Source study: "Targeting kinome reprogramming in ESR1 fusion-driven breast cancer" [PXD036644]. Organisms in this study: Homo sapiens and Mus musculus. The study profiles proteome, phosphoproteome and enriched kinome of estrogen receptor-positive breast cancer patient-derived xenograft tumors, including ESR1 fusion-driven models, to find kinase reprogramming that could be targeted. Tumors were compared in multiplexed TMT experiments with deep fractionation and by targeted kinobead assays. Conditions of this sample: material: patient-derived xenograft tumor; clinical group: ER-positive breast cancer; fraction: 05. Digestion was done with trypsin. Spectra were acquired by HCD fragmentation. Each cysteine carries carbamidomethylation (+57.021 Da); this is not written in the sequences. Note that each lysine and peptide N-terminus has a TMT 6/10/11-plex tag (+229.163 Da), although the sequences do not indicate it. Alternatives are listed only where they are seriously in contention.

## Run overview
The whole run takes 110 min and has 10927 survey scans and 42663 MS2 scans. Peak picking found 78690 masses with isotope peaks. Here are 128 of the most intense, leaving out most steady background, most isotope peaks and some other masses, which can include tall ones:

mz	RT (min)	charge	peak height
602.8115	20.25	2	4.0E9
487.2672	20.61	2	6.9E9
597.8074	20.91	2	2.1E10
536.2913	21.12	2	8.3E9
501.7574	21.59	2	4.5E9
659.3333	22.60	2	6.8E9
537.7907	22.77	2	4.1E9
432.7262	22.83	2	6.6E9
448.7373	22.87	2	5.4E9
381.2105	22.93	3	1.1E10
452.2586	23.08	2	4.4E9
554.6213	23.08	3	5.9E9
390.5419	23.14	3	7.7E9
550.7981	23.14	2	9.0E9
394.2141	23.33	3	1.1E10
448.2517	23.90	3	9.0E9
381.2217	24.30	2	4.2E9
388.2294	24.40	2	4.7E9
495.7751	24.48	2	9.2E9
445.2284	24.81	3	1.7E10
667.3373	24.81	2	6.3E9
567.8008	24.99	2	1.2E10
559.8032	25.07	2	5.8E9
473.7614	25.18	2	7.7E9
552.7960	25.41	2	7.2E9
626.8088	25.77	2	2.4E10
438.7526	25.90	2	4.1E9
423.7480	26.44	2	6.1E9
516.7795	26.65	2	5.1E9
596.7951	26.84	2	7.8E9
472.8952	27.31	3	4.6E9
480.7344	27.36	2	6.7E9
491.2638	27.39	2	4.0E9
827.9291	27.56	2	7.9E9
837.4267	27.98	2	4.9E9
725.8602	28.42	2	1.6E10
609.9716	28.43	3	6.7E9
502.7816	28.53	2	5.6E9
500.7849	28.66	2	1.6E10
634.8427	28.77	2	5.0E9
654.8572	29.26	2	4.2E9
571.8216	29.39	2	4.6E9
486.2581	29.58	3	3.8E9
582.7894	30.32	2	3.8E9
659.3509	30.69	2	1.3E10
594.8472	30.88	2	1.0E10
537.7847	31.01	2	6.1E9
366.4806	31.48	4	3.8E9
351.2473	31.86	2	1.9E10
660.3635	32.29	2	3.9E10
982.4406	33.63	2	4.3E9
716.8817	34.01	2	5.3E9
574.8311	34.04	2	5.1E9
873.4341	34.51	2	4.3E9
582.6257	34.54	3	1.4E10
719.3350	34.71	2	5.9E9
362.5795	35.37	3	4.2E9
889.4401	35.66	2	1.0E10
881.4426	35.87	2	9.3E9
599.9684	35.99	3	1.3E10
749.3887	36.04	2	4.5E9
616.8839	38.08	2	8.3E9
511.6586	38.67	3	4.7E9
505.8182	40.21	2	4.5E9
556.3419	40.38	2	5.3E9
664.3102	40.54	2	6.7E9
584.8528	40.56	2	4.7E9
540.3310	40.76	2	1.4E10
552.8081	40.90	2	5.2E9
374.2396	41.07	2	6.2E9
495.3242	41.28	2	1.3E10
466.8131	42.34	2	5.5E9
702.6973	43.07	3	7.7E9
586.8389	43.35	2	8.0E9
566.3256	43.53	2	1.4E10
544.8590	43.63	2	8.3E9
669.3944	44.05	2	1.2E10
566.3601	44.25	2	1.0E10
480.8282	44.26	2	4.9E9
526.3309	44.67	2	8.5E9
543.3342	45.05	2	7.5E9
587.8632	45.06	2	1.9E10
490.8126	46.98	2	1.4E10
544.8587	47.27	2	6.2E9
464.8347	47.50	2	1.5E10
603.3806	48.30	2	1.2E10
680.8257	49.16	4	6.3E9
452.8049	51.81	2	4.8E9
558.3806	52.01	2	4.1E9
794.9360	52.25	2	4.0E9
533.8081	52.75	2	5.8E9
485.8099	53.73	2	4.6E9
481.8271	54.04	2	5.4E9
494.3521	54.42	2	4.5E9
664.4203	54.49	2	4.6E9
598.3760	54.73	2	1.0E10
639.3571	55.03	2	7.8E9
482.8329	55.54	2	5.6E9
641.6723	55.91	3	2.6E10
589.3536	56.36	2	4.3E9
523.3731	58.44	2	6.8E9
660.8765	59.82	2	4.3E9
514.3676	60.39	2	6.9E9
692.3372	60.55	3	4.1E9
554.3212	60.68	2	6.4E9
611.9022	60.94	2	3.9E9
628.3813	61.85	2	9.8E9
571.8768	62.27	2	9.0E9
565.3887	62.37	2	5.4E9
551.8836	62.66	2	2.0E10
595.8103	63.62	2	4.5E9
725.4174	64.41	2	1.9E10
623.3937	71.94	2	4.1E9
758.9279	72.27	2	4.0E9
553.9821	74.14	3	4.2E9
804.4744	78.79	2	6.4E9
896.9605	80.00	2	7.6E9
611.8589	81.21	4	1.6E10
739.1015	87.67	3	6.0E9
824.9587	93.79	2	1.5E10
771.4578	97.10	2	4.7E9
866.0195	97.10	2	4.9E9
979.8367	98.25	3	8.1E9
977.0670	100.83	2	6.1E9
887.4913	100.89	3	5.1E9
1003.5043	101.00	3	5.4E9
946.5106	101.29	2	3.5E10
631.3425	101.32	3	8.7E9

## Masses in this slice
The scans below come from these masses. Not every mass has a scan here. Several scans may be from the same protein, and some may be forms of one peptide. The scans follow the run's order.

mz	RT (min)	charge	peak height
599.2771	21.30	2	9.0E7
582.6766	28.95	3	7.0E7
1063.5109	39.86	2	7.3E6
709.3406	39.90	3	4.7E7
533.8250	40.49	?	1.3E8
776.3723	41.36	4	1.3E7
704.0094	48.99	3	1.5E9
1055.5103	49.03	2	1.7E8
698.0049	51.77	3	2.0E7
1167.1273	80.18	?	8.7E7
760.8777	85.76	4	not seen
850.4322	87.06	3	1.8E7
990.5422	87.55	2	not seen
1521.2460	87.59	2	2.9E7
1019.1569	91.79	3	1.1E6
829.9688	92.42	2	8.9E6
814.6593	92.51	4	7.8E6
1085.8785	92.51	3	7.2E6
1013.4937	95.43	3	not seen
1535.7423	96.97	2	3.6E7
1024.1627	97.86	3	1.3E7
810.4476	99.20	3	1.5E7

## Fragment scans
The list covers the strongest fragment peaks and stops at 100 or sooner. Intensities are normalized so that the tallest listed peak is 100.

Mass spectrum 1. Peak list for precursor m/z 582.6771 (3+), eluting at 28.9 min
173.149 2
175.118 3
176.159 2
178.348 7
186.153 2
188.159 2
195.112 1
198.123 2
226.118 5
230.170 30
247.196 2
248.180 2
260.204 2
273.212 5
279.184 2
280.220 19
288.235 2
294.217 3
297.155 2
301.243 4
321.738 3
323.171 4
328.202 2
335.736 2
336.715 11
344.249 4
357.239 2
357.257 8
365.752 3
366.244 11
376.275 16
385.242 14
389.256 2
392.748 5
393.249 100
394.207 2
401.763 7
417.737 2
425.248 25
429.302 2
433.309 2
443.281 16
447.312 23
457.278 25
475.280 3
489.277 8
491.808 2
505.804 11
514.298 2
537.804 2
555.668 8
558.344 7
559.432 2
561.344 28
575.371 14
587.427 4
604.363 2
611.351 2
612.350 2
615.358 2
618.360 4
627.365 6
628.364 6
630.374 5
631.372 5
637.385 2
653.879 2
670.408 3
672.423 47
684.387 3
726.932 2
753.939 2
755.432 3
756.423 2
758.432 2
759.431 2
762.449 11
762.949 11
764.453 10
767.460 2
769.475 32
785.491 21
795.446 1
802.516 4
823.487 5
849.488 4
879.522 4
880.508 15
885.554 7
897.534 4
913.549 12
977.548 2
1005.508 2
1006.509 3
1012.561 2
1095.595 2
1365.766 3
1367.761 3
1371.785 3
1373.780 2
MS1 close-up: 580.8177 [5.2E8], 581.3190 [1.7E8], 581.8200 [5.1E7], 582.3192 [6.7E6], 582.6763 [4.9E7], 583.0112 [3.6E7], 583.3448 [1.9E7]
Assigned peaks:
376.275 → y1
447.312 → y2
575.371 → y3
672.423 → y4
336.715 → y4^2+
769.475 → y5
385.242 → y5^2+
897.534 → y6
1012.561 → y7
587.427 → b1
294.217 → b1^2+
849.488 → b3
425.248 → b3^2+
977.548 → b4
489.277 → b4^2+
537.804 → b5^2+
429.302 → y2-18
558.344 → y3-17
328.202 → y4-17^2+
880.508 → y6-17
1095.595 → y8-64
785.491 → b3-64
913.549 → b4-64
559.432 → a1
561.344 → precursor-64^3+
297.155 → PQA internal
323.171 → QPP internal
394.207 → PPQA internal
230.170 → cleaved tag
ID: KM(ox)DQPPQAK - confident
From: Heat shock 70 kDa protein 4 (HSPA4, P34932)

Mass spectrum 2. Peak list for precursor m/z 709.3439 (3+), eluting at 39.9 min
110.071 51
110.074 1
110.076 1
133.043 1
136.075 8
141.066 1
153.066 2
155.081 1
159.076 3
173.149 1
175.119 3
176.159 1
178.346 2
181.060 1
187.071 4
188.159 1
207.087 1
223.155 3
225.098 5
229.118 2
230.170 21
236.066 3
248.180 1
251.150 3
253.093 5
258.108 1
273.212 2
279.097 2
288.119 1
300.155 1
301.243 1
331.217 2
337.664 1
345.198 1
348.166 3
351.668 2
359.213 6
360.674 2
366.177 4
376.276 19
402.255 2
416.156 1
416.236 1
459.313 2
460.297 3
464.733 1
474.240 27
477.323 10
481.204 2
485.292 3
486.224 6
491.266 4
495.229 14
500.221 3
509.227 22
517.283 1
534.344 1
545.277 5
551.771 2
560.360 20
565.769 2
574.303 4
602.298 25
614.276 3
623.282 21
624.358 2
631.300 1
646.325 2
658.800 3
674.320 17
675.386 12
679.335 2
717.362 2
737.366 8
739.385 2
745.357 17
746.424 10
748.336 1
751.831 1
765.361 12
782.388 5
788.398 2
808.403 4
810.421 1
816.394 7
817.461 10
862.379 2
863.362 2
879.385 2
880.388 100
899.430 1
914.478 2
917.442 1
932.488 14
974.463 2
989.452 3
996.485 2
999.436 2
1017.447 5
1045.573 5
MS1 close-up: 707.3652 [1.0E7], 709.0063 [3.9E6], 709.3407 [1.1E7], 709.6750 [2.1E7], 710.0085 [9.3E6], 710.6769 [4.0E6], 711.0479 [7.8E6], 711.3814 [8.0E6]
Assigned peaks:
376.276 → y1
477.323 → y2
624.358 → y3
739.385 → y4
810.421 → y5
996.485 → y7
359.213 → b1
474.240 → b2
602.298 → b3
765.361 → b4
880.388 → b5
1017.447 → b6
509.227 → b6^2+
565.769 → b7^2+
623.282 → b8^2+
658.800 → b9^2+
751.831 → b11^2+
459.313 → y2-18
460.297 → y2-17
560.360 → y3-64
675.386 → y4-64
746.424 → y5-64
817.461 → y6-64
932.488 → y7-64
1045.573 → y8-64
748.336 → b4-17
862.379 → b5-18
863.362 → b5-17
999.436 → b6-18
500.221 → b6-18^2+
614.276 → b8-18^2+
331.217 → a1
574.303 → a3
737.366 → a4
989.452 → a6
159.076 → DA-28 internal
187.071 → DA internal
223.155 → HL-28 internal
225.098 → DH-28 internal
229.118 → LD internal
251.150 → HL internal
253.093 → DH internal
258.108 → DAA internal
279.097 → YD internal
300.155 → LDA internal
366.177 → DHL internal
416.156 → YDH internal
481.204 → DHLD internal
110.071 → imm. H
136.075 → imm. Y
230.170 → cleaved tag
ID: EDQYDHLDAADM(ox)TK - confident
From: Heat shock 70 kDa protein 4 (HSPA4, P34932)

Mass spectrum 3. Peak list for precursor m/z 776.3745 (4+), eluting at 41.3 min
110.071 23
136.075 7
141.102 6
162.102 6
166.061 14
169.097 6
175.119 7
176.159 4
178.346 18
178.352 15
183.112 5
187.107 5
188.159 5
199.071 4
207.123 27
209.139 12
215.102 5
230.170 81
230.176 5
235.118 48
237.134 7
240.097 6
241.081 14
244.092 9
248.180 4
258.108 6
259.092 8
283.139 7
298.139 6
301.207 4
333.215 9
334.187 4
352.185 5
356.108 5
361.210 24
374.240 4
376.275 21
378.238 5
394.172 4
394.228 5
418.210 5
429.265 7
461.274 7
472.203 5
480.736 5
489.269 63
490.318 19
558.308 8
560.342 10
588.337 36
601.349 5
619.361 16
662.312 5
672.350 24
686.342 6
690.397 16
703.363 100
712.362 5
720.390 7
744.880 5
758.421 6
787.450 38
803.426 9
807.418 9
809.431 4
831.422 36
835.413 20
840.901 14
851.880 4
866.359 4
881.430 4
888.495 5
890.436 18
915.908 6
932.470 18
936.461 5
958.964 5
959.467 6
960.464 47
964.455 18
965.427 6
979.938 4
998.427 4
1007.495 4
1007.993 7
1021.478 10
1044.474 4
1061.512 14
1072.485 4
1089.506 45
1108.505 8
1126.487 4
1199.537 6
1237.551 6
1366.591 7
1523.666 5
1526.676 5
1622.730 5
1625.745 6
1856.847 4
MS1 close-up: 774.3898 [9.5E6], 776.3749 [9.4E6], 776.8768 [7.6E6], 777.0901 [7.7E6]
Assigned peaks:
376.275 → y1
490.318 → y2
619.361 → y3
690.397 → y4
787.450 → y5
394.228 → y5^2+
888.495 → y6
840.901 → y12^2+
890.436 → y13^2+
958.964 → y14^2+
1007.495 → y15^2+
361.210 → b1
489.269 → b2
588.337 → b3
703.363 → b4
831.422 → b5
960.464 → b6
1089.506 → b7
662.312 → b9^2+
851.880 → b12^2+
915.908 → b13^2+
979.938 → b14^2+
601.349 → y3-18
881.430 → y13-18^2+
686.342 → b4-17
1072.485 → b7-17
333.215 → a1
461.274 → a2
560.342 → a3
803.426 → a5
932.470 → a6
1061.512 → a7
141.102 → PA-28 internal
169.097 → PA internal
187.107 → VD-28 internal
207.123 → PH-28 internal
209.139 → HV-28 internal
215.102 → VD internal
235.118 → PH internal
237.134 → HV internal
240.097 → QE-18 internal
241.081 → EE-18 internal
244.092 → DQ internal
258.108 → QE internal
259.092 → EE internal
298.139 → PAE internal
334.187 → PHV internal
472.203 → VDQE internal
110.071 → imm. H
230.170 → cleaved tag
959.467 → y14^2+ iso1
1007.993 → y15^2+ iso1
ID: MQVDQEEPHVEEQQQQTPAENK and a sodium ion in place of a proton (+21.982 Da), position not fixed by the fragments - fairly confident
From: Heat shock 70 kDa protein 4 (HSPA4, P34932)

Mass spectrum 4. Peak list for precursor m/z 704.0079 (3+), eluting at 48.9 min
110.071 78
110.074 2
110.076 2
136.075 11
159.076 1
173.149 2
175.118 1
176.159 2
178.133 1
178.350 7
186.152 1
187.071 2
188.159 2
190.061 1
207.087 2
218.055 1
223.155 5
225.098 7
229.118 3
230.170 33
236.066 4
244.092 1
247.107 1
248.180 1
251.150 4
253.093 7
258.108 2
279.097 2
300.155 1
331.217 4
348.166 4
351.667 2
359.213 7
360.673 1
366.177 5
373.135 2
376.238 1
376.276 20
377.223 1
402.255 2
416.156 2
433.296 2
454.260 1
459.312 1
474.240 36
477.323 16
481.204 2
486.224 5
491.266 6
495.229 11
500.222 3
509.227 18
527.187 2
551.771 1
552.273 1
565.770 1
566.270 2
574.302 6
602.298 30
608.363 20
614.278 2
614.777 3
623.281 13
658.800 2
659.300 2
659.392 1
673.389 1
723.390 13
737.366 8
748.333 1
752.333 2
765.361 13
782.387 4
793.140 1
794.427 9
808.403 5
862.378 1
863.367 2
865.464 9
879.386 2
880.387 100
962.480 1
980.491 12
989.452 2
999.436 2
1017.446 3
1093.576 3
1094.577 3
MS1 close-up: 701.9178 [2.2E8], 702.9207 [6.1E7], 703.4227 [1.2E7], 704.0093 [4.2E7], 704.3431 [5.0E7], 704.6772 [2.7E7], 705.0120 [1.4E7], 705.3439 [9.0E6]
Compared with scan 2, the neutral mass is about 16.01 Da lighter. Shared peaks include scan 2's b5, b6, b6^2+, b7^2+, b8^2+, b9^2+, y1 and y2. Moved by the same mass: scan 2's y3 to 608.363, y4 to 723.390, y5 to 794.427, y7 to 980.491.
Assigned peaks:
376.276 → y1
477.323 → y2
608.363 → y3
723.390 → y4
794.427 → y5
865.464 → y6
980.491 → y7
1093.576 → y8
359.213 → b1
474.240 → b2
602.298 → b3
765.361 → b4
880.387 → b5
1017.446 → b6
509.227 → b6^2+
565.770 → b7^2+
623.281 → b8^2+
658.800 → b9^2+
459.312 → y2-18
962.480 → y7-18
748.333 → b4-17
862.378 → b5-18
863.367 → b5-17
999.436 → b6-18
500.222 → b6-18^2+
614.278 → b8-18^2+
331.217 → a1
574.302 → a3
737.366 → a4
989.452 → a6
159.076 → DA-28 internal
187.071 → DA internal
223.155 → HL-28 internal
225.098 → DH-28 internal
229.118 → LD internal
244.092 → DQ internal
251.150 → HL internal
253.093 → DH internal
258.108 → DAA internal
279.097 → YD internal
300.155 → LDA internal
366.177 → DHL internal
373.135 → DAAD internal
416.156 → YDH internal
481.204 → DHLD internal
110.071 → imm. H
136.075 → imm. Y
230.170 → cleaved tag
614.777 → b8-18^2+ iso1
659.300 → b9^2+ iso1
1094.577 → y8 iso1
ID: EDQYDHLDAADMTK - confident
From: Heat shock 70 kDa protein 4 (HSPA4, P34932)

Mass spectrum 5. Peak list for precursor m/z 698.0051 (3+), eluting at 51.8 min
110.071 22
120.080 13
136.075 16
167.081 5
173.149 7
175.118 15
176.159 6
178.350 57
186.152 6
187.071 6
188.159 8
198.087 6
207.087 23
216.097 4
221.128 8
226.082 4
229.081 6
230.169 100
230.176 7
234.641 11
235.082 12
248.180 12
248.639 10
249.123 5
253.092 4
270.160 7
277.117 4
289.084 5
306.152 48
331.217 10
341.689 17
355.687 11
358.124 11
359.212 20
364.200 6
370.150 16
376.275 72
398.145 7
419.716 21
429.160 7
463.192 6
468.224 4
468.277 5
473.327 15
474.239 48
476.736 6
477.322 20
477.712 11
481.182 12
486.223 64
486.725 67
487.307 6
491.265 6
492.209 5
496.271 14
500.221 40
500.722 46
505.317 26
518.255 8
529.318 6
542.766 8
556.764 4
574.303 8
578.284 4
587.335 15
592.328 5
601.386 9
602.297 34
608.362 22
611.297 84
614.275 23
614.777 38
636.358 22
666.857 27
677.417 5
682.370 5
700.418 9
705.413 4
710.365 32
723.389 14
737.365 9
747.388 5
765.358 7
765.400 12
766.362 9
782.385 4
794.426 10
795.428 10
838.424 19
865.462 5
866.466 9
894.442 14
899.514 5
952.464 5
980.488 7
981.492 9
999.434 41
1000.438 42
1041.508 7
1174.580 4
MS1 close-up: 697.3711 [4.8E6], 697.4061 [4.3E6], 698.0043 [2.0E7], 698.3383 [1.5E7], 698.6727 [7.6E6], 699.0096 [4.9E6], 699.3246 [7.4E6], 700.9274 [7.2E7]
Against scan 4, this peptide measures about 18.01 Da lighter. Recurring here: scan 4's b4, y1, y2, y3, y4, y5, y6 and y7. Moved by the same mass, divided by the ion's charge: scan 4's b6 to 999.434, b6^2+ to 500.221, b7^2+ to 556.764, b8^2+ to 614.275.
Assigned peaks:
376.275 → y1
477.322 → y2
608.362 → y3
723.389 → y4
794.426 → y5
865.462 → y6
980.488 → y7
359.212 → b1
474.239 → b2
602.297 → b3
765.358 → b4
999.434 → b6
500.221 → b6^2+
556.764 → b7^2+
614.275 → b8^2+
331.217 → a1
574.303 → a3
737.365 → a4
398.145 → YD(-h2o)H internal
463.192 → D(-h2o)HLD internal
110.071 → imm. H
136.075 → imm. Y
230.169 → cleaved tag
500.722 → b6^2+ iso1
795.428 → y5 iso1
981.492 → y7 iso1
1000.438 → b6 iso1
ID: EDQYD(-h2o)HLDAADMTK - fairly confident
From: Heat shock 70 kDa protein 4 (HSPA4, P34932)

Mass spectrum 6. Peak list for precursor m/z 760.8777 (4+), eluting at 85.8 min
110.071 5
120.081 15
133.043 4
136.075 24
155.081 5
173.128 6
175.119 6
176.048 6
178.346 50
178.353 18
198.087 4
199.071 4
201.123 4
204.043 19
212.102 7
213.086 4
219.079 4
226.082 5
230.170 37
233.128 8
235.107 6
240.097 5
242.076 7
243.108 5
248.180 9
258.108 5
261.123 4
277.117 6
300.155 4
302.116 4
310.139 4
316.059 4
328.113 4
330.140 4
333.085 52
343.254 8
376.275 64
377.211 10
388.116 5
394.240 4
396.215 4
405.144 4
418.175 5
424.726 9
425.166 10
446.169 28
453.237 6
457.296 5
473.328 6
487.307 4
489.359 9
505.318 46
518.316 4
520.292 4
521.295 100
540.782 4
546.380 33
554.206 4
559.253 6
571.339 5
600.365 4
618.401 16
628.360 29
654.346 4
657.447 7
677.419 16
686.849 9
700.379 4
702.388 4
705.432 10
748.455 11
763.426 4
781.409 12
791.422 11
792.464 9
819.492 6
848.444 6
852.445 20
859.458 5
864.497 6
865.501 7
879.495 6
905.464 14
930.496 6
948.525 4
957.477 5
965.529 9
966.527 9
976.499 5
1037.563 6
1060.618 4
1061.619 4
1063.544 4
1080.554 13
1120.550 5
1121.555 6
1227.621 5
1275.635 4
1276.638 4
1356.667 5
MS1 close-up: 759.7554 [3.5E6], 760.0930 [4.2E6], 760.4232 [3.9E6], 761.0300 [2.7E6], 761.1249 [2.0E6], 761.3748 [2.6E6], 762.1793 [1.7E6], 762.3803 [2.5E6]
Assigned peaks:
376.275 → y1
505.318 → y2
618.401 → y3
705.432 → y4
792.464 → y5
879.495 → y6
966.527 → y7
1037.563 → y8
343.254 → b1
487.307 → y2-18
948.525 → y7-18
300.155 → ALD internal
120.081 → imm. F
133.043 → imm. C(cam)
136.075 → imm. Y
230.170 → cleaved tag
ID: LCYVALDFEQEMAMAASSSSLEK with an M+2 precursor - fairly confident
From: POTE ankyrin domain family member I (POTEI, P0CG38)

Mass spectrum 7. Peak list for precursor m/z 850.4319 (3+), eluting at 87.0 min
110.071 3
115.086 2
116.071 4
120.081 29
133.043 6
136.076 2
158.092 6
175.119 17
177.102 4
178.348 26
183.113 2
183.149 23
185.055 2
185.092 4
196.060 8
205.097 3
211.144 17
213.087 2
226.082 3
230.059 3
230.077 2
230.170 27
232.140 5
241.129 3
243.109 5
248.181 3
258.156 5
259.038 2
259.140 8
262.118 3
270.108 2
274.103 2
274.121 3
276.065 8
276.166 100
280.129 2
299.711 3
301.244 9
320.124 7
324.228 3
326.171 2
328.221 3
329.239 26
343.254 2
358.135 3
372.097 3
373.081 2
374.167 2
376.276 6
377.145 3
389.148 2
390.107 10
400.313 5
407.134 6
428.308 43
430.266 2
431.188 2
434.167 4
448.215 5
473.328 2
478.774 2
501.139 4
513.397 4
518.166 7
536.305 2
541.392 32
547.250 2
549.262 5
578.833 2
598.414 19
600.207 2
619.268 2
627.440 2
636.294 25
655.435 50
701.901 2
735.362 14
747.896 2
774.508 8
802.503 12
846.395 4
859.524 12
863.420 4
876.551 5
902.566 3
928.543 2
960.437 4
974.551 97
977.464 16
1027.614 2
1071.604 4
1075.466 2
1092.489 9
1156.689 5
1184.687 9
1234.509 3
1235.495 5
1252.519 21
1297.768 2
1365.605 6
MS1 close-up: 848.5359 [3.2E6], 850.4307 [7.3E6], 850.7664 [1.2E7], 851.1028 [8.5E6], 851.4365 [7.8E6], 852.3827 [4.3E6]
Assigned peaks:
175.119 → y1
276.166 → y2
448.215 → y4
549.262 → y5
636.294 → y6
735.362 → y7
863.420 → y8
977.464 → y9
1092.489 → y10
1252.519 → y11
1365.605 → y12
329.239 → b1
428.308 → b2
541.392 → b3
598.414 → b4
655.435 → b5
802.503 → b6
859.524 → b7
974.551 → b8
1071.604 → b9
1184.687 → b10
1297.768 → b11
158.092 → y1-17
258.156 → y2-18
259.140 → y2-17
374.167 → y3-17
431.188 → y4-17
619.268 → y6-17
846.395 → y8-17
960.437 → y9-17
1075.466 → y10-17
1234.509 → y11-18
1235.495 → y11-17
301.244 → a1
400.313 → a2
513.397 → a3
627.440 → a5
774.508 → a6
1156.689 → a10
177.102 → GF-28 internal
183.149 → PL-28 internal
185.092 → DP-28 internal
205.097 → GF internal
211.144 → PL internal
213.087 → DP internal
230.077 → DN internal
243.109 → NQ internal
262.118 → GGF internal
270.108 → GDP internal
274.103 → TGD internal
274.121 → IC internal
276.065 → CD internal
320.124 → FGD internal
324.228 → PLI internal
326.171 → DPL internal
358.135 → DNQ internal
377.145 → GFGD internal
389.148 → ICD internal
390.107 → CDN internal
518.166 → CDNQ internal
120.081 → imm. F
133.043 → imm. C(cam)
230.170 → cleaved tag
ID: VVIGGFGDPLICDNQVSTGDTR - confident
From: Agrin (Agrn, M0QWP1, Mus musculus)

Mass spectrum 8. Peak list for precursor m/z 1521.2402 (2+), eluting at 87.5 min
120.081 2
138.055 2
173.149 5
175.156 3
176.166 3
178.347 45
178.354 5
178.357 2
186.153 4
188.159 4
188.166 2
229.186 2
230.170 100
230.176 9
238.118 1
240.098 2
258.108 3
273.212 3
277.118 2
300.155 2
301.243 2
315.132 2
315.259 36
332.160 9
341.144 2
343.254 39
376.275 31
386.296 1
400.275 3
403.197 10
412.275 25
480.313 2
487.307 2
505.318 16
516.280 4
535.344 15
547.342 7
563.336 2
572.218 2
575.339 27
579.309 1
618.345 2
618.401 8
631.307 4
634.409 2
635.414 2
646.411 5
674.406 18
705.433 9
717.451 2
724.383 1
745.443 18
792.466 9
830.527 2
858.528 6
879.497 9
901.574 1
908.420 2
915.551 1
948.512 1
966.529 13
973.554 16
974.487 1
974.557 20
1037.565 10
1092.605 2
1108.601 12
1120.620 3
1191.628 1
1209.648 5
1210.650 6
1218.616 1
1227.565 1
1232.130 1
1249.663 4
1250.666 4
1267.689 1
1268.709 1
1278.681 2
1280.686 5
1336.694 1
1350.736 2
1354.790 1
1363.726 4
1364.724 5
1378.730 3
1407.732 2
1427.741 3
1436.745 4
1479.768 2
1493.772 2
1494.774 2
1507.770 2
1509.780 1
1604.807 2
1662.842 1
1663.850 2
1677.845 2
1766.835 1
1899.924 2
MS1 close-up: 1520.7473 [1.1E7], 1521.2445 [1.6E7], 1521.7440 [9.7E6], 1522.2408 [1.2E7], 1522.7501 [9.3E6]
Assigned peaks:
376.275 → y1
505.318 → y2
618.401 → y3
705.433 → y4
792.466 → y5
879.497 → y6
966.529 → y7
1037.565 → y8
1108.601 → y9
343.254 → b1
487.307 → y2-18
948.512 → y7-18
315.259 → a1
300.155 → ALD internal
120.081 → imm. F
230.170 → cleaved tag
ID: LCYVALDFEQ(deam)EMAMAASSSSLEK with an M+2 precursor - leaning or LCYVALDFEQEMAMAASSSSLEK with an M+3 precursor - doubtful
The extra dalton could be deamidation or an isotope peak.
From: POTE ankyrin domain family member I (POTEI, P0CG38)

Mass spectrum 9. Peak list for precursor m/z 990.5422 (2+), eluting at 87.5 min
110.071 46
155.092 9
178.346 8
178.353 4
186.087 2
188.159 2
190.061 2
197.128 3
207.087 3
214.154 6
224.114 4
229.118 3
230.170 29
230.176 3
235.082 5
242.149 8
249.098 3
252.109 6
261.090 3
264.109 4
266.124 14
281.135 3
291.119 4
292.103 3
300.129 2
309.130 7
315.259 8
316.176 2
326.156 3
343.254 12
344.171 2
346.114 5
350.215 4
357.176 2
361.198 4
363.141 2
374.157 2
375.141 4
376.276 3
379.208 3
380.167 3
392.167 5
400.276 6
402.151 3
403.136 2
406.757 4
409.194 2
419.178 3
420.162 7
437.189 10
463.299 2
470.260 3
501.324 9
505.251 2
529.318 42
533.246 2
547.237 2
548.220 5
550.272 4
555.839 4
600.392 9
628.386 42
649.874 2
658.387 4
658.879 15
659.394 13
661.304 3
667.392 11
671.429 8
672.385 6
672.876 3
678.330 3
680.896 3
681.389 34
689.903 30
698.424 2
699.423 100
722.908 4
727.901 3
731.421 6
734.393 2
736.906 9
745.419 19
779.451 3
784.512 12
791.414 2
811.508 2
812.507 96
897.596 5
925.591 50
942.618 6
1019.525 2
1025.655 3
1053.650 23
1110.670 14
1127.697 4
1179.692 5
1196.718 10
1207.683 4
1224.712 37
Assigned peaks:
343.254 → b1
400.276 → b2
529.318 → b3
628.386 → b4
699.423 → b5
812.507 → b6
925.591 → b7
1053.650 → b8
1110.670 → b9
1224.712 → b10
681.389 → b11^2+
745.419 → b12^2+
261.090 → y2-18
1207.683 → b10-17
672.385 → b11-18^2+
672.876 → b11-17^2+
736.906 → b12-17^2+
315.259 → a1
501.324 → a3
600.392 → a4
671.429 → a5
784.512 → a6
897.596 → a7
1025.655 → a8
1196.718 → a10
186.087 → QG internal
214.154 → LQ-28 internal
224.114 → NH-28 internal
229.118 → EV internal
242.149 → LQ internal
252.109 → NH internal
266.124 → HQ internal
300.129 → QGN internal
309.130 → GNH internal
357.176 → GEVA internal
379.208 → HQI internal
380.167 → NHQ internal
437.189 → QGNH internal
470.260 → QIVE internal
110.071 → imm. H
230.170 → cleaved tag
ID: LGEVALLQGNHQIVEM - confident
From: Coatomer subunit alpha (COPA, P53621)

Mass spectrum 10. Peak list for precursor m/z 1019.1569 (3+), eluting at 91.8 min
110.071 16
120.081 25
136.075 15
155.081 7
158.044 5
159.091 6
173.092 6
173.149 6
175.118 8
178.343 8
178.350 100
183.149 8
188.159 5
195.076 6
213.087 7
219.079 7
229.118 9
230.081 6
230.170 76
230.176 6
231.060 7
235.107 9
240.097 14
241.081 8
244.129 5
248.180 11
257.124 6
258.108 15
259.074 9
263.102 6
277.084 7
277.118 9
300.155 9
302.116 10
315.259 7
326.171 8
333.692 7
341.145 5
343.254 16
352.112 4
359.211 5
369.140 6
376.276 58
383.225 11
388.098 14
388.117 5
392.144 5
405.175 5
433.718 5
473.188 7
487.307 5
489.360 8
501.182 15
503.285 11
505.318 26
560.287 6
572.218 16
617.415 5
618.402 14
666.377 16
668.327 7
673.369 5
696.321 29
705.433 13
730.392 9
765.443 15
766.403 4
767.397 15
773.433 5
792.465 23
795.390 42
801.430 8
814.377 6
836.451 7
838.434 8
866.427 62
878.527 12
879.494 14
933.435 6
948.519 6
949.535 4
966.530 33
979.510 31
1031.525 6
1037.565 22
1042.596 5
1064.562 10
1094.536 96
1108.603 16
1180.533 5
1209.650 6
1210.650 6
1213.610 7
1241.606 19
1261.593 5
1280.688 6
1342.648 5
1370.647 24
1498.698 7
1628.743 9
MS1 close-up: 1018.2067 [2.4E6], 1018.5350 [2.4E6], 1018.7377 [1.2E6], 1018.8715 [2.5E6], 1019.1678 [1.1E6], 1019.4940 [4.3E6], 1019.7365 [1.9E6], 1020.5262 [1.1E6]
Assigned peaks:
376.276 → y1
505.318 → y2
618.402 → y3
705.433 → y4
792.465 → y5
879.494 → y6
966.530 → y7
1037.565 → y8
1108.603 → y9
343.254 → b1
503.285 → b2
836.451 → b5
949.535 → b6
1064.562 → b7
487.307 → y2-18
948.519 → y7-18
315.259 → a1
300.155 → ALD internal
392.144 → DFE internal
120.081 → imm. F
136.075 → imm. Y
230.170 → cleaved tag
ID: LCYVALDFEQ(deam)EM(ox)AMAASSSSLEK - tentative or LCYVALDFEQEM(ox)AMAASSSSLEK with an M+1 precursor - doubtful or LCYVALDFEQEMAM(ox)AASSSSLEK with an M+1 precursor - doubtful
From: POTE ankyrin domain family member I (POTEI, P0CG38)

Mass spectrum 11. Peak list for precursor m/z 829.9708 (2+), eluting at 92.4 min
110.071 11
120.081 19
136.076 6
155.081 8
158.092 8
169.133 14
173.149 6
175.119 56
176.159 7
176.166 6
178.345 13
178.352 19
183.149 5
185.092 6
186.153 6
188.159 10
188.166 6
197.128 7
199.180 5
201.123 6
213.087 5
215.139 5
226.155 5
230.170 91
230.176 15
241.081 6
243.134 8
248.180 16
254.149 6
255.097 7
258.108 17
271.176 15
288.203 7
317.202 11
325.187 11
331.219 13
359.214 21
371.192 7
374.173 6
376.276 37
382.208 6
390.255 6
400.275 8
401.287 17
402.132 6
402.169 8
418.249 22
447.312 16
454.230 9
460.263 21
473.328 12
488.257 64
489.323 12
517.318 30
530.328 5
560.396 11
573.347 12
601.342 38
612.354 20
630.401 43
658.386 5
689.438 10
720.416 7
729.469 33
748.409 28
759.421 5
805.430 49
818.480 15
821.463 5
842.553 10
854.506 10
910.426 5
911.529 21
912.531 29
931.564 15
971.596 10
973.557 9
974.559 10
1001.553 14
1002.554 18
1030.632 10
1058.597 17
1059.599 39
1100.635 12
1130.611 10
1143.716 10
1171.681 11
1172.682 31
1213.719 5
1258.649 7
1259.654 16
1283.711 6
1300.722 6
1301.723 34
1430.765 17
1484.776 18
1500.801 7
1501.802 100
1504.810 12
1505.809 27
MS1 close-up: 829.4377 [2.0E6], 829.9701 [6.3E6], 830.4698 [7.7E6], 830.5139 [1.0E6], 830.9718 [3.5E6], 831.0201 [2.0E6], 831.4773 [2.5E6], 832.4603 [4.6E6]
Assigned peaks:
175.119 → y1
288.203 → y2
401.287 → y3
530.328 → y4
658.386 → y5
854.506 → y7
911.529 → y8
1058.597 → y9
1171.681 → y10
1300.722 → y11
359.214 → b1
488.257 → b2
601.342 → b3
748.409 → b4
805.430 → b5
1001.553 → b7
1258.649 → b9
158.092 → y1-17
271.176 → y2-17
1283.711 → y11-17
331.219 → a1
460.263 → a2
573.347 → a3
720.416 → a4
973.557 → a7
821.463 → precursor-17^2+
254.149 → GPV internal
325.187 → PVQ internal
371.192 → QEI internal
382.208 → GPVQ internal
454.230 → PVQE internal
120.081 → imm. F
230.170 → cleaved tag
974.559 → a7 iso1
ID: EEIFGPVQEILR - confident
From: Retinal dehydrogenase 2 (ALDH1A2, O94788)

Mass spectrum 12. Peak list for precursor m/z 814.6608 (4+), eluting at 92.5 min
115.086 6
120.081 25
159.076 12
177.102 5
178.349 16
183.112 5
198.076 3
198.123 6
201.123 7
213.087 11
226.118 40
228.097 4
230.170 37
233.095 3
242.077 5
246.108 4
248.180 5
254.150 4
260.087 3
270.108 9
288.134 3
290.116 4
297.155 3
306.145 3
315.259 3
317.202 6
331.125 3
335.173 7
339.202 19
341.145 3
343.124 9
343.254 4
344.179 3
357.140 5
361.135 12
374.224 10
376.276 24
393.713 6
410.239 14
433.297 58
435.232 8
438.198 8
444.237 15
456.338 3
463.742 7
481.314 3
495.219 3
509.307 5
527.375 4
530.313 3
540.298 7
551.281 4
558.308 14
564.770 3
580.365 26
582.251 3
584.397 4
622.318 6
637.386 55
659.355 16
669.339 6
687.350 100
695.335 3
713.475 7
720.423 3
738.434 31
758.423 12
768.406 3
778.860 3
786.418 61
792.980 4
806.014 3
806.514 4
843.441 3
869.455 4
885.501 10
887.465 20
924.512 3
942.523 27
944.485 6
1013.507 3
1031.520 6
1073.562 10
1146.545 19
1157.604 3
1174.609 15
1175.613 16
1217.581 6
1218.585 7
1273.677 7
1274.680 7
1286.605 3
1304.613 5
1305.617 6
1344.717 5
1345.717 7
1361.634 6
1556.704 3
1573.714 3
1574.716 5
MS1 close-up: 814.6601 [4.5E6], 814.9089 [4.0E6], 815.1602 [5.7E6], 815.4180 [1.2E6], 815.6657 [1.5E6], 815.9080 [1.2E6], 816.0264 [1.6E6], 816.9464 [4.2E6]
Assigned peaks:
376.276 → y1
433.297 → y2
580.365 → y3
637.386 → y4
738.434 → y5
885.501 → y6
942.523 → y7
1073.562 → y8
1174.609 → y9
1273.677 → y10
1344.717 → y11
317.202 → b1
374.224 → b2
558.308 → b4
687.350 → b5
786.418 → b6
887.465 → b7
944.485 → b8
1031.520 → b9
1146.545 → b10
1217.581 → b11
1304.613 → b12
1361.634 → b13
1573.714 → b15
720.423 → y5-18
924.512 → y7-18
540.298 → b4-18
669.339 → b5-18
768.406 → b6-18
869.455 → b7-18
1013.507 → b9-18
1286.605 → b12-18
530.313 → a4
659.355 → a5
758.423 → a6
159.076 → TG internal
183.112 → VT-18 internal
198.123 → PQ-28 internal
201.123 → VT internal
213.087 → PD internal
226.118 → PQ internal
228.097 → TGS-18 internal
233.095 → TM internal
242.077 → GSD-18 internal
246.108 → TGS internal
260.087 → GSD internal
270.108 → GPD internal
288.134 → GFT-18 internal
290.116 → TMG internal
306.145 → GFT internal
331.125 → GSDA internal
339.202 → PQL internal
341.145 → DPQ internal
357.140 → SGPD internal
361.135 → TGSD internal
410.239 → PQLA internal
438.198 → PDPQ internal
509.307 → PQLAV internal
551.281 → PDPQL internal
622.318 → PDPQLA internal
120.081 → imm. F
230.170 → cleaved tag
1175.613 → y9 iso1
1218.585 → b11 iso1
1274.680 → y10 iso1
1305.617 → b12 iso1
1345.717 → y11 iso1
1574.716 → b15 iso1
ID: SGPSEVTGSDASGPDPQLAVTMGFTGFGK - confident
From: WD repeat-containing protein 70 (WDR70, Q9NW82)

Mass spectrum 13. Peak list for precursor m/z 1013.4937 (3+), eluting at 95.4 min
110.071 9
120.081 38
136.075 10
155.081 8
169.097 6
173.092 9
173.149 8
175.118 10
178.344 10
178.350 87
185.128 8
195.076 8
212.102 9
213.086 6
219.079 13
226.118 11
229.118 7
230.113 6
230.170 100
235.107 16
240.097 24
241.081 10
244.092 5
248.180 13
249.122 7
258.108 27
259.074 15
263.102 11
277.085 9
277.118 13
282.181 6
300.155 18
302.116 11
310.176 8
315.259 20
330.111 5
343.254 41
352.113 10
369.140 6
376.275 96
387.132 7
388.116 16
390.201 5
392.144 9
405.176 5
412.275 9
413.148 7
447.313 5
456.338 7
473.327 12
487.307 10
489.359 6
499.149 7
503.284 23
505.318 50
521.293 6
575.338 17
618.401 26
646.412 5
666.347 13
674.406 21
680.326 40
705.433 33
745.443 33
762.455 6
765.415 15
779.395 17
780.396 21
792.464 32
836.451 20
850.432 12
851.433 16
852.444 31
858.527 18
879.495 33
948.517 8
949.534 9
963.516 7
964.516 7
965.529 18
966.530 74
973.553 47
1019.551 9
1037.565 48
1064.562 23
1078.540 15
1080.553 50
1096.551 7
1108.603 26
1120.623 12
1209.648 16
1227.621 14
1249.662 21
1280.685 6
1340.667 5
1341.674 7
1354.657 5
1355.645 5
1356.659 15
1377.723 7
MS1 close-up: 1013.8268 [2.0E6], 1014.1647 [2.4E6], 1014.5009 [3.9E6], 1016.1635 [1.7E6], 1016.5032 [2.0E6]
Assigned peaks:
376.275 → y1
505.318 → y2
618.401 → y3
705.433 → y4
792.464 → y5
879.495 → y6
966.530 → y7
1037.565 → y8
1108.603 → y9
343.254 → b1
503.284 → b2
666.347 → b3
765.415 → b4
836.451 → b5
949.534 → b6
1064.562 → b7
1340.667 → b9
487.307 → y2-18
948.517 → y7-18
1019.551 → y8-18
315.259 → a1
212.102 → AAS-18 internal
230.113 → AAS internal
300.155 → ALD internal
392.144 → DFE internal
405.176 → FEQ internal
120.081 → imm. F
136.075 → imm. Y
230.170 → cleaved tag
1341.674 → b9 iso1
ID: LCYVALDFEQEMAMAASSSSLEK - fairly confident
From: POTE ankyrin domain family member I (POTEI, P0CG38)

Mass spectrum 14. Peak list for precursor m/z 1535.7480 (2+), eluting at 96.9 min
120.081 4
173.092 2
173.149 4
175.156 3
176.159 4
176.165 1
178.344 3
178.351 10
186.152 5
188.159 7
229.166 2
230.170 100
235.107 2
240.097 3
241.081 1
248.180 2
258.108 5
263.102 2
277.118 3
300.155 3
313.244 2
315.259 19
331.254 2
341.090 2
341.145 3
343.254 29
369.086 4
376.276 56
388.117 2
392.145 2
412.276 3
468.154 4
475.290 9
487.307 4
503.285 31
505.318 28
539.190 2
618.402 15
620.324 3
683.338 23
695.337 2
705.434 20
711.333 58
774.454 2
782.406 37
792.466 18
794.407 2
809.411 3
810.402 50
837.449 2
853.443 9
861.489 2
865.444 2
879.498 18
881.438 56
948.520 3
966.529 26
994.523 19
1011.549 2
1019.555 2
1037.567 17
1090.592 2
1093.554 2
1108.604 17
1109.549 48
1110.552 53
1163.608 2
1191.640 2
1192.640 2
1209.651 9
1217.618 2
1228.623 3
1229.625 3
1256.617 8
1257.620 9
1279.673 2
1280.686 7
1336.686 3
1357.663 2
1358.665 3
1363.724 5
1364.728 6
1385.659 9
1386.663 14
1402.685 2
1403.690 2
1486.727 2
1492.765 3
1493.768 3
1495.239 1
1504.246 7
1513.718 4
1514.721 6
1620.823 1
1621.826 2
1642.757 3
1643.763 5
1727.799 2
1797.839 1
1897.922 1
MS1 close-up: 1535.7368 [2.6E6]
Compared with scan 13, this peptide measures about 32.02 Da heavier. The peaks in common include that scan's y2, y3, y4, y5, y6, y7, y8 and y9.
Assigned peaks:
376.276 → y1
505.318 → y2
618.402 → y3
705.434 → y4
792.466 → y5
879.498 → y6
966.529 → y7
1037.567 → y8
1108.604 → y9
343.254 → b1
503.285 → b2
487.307 → y2-18
774.454 → y5-18
861.489 → y6-18
948.520 → y7-18
1019.555 → y8-18
1090.592 → y9-18
1191.640 → y10-64
1727.799 → b12-17
1797.839 → b13-18
315.259 → a1
475.290 → a2
300.155 → ALD internal
392.145 → DFE internal
120.081 → imm. F
230.170 → cleaved tag
1192.640 → y10-64 iso1
ID: LCYVALDFEQEM(ox)AM(ox)AASSSSLEK - confident
From: POTE ankyrin domain family member I (POTEI, P0CG38)

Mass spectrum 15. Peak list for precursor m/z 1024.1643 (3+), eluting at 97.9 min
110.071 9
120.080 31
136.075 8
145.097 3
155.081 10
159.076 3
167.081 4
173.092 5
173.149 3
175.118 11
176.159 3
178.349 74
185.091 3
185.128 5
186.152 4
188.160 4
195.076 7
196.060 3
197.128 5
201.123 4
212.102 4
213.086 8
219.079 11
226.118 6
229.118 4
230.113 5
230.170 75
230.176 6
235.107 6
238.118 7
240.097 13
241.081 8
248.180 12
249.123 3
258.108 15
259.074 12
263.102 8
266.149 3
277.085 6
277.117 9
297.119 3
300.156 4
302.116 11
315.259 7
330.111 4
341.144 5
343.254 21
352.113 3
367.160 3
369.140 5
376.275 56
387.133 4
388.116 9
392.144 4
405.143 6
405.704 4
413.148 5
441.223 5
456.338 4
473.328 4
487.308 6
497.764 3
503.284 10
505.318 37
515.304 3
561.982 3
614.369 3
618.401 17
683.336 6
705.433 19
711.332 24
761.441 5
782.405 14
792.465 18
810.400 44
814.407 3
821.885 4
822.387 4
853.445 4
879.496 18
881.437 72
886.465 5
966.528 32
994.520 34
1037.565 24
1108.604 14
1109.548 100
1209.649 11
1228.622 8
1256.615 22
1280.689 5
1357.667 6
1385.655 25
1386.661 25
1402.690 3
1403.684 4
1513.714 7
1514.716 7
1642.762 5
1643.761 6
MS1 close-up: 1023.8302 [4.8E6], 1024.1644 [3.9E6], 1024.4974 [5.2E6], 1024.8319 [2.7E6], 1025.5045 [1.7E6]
The same neutral mass as scan 14, at another charge. Recurring here: that scan's y2, y3, y4, y5, y6, y7, y8 and y9.
Assigned peaks:
376.275 → y1
505.318 → y2
618.401 → y3
705.433 → y4
792.465 → y5
879.496 → y6
966.528 → y7
1037.565 → y8
1108.604 → y9
343.254 → b1
503.284 → b2
487.308 → y2-18
315.259 → a1
212.102 → AAS-18 internal
230.113 → AAS internal
300.156 → ALD internal
387.133 → QEM(ox)-18 internal
392.144 → DFE internal
405.143 → QEM(ox) internal
120.080 → imm. F
136.075 → imm. Y
230.170 → cleaved tag
ID: LCYVALDFEQEM(ox)AM(ox)AASSSSLEK - confident
From: POTE ankyrin domain family member I (POTEI, P0CG38)

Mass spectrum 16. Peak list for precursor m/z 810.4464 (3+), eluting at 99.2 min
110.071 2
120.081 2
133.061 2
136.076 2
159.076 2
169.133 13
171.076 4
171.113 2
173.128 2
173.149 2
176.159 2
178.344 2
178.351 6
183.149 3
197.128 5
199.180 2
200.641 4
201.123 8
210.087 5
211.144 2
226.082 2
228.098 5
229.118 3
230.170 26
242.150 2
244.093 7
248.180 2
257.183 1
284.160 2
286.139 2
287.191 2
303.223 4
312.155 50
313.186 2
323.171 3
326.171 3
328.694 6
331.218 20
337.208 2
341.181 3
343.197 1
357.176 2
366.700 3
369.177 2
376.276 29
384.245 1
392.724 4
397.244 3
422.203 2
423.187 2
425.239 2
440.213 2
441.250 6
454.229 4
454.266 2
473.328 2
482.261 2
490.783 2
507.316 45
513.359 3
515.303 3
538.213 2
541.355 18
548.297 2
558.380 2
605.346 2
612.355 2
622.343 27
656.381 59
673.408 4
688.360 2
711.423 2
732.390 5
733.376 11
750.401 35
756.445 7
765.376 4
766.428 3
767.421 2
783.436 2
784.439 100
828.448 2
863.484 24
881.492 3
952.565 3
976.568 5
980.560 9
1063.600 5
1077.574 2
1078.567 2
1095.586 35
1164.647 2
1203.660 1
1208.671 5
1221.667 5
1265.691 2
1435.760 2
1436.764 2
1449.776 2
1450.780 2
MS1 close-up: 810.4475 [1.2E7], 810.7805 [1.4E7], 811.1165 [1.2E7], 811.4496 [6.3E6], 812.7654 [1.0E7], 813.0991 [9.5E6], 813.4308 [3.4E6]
Assigned peaks:
376.276 → y1
507.316 → y2
622.343 → y3
750.401 → y4
863.484 → y5
976.568 → y6
1063.600 → y7
1164.647 → y8
1221.667 → y9
1449.776 → y11
331.218 → b1
541.355 → b3
656.381 → b4
784.439 → b5
881.492 → b6
980.560 → b7
1095.586 → b8
1208.671 → b9
1265.691 → b10
732.390 → y4-18
733.376 → y4-17
366.700 → y4-18^2+
1203.660 → y9-18
766.428 → b5-18
1077.574 → b8-18
1078.567 → b8-17
1435.760 → b12-18
303.223 → a1
513.359 → a3
756.445 → a5
952.565 → a7
159.076 → GT internal
169.133 → PV-28 internal
171.113 → IG internal
173.128 → SL-28 internal
183.149 → PL-28 internal
197.128 → PV internal
201.123 → SL internal
211.144 → PL internal
229.118 → LD internal
242.150 → IQ internal
244.093 → DQ internal
286.139 → DIG internal
312.155 → PVD internal
326.171 → PLD internal
357.176 → LDQ internal
425.239 → PVDI internal
440.213 → DQPV internal
454.229 → PLDQ internal
482.261 → PVDIG internal
230.170 → cleaved tag
1436.764 → b12-18 iso1
1450.780 → y11 iso1
ID: TPLDQPVDIGTSLIQDMK - confident
From: Leucine-zipper-like transcriptional regulator 1 (LZTR1, Q8N653)

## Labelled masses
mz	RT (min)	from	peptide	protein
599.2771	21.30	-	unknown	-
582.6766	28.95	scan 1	KM(ox)DQPPQAK	HSPA4
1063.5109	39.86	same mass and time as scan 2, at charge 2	EDQYDHLDAADM(ox)TK	HSPA4
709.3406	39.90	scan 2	EDQYDHLDAADM(ox)TK	HSPA4
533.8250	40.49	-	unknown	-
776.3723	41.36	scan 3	MQVDQEEPHVEEQQQQTPAENK plus a sodium ion in place of a proton (+21.982 Da), site not determined	HSPA4
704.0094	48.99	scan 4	EDQYDHLDAADMTK	HSPA4
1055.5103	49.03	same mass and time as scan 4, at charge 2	EDQYDHLDAADMTK	HSPA4
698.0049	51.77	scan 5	EDQYD(-h2o)HLDAADMTK	HSPA4
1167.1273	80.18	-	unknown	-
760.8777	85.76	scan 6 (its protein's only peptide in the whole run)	LCYVALDFEQEMAMAASSSSLEK with an M+2 precursor	POTEI (rests on one peptide)
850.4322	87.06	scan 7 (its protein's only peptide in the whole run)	VVIGGFGDPLICDNQVSTGDTR	Agrn (rests on one peptide)
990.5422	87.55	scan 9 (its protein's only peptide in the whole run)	LGEVALLQGNHQIVEM	COPA (rests on one peptide)
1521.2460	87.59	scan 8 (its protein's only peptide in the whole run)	LCYVALDFEQ(deam)EMAMAASSSSLEK with an M+2 precursor (uncertain)	POTEI (rests on one peptide)
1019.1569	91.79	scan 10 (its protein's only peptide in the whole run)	LCYVALDFEQ(deam)EM(ox)AMAASSSSLEK (modification uncertain)	POTEI (rests on one peptide)
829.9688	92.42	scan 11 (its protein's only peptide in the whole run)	EEIFGPVQEILR	ALDH1A2 (rests on one peptide)
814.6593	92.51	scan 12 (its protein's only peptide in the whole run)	SGPSEVTGSDASGPDPQLAVTMGFTGFGK	WDR70 (rests on one peptide)
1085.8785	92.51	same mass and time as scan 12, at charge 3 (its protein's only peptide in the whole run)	SGPSEVTGSDASGPDPQLAVTMGFTGFGK	WDR70 (rests on one peptide)
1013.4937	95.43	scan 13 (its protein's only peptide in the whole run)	LCYVALDFEQEMAMAASSSSLEK	POTEI (rests on one peptide)
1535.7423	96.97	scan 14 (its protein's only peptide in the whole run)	LCYVALDFEQEM(ox)AM(ox)AASSSSLEK	POTEI (rests on one peptide)
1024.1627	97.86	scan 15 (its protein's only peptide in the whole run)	LCYVALDFEQEM(ox)AM(ox)AASSSSLEK	POTEI (rests on one peptide)
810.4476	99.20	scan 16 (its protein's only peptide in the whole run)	TPLDQPVDIGTSLIQDMK	LZTR1 (rests on one peptide)

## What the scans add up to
- Scans 1, 2, 3, 4 and 5: 3 peptides of Heat shock 70 kDa protein 4 (HSPA4, P34932). These scans cover residues 522-543, 560-568 and 720-733 of its 840 residues.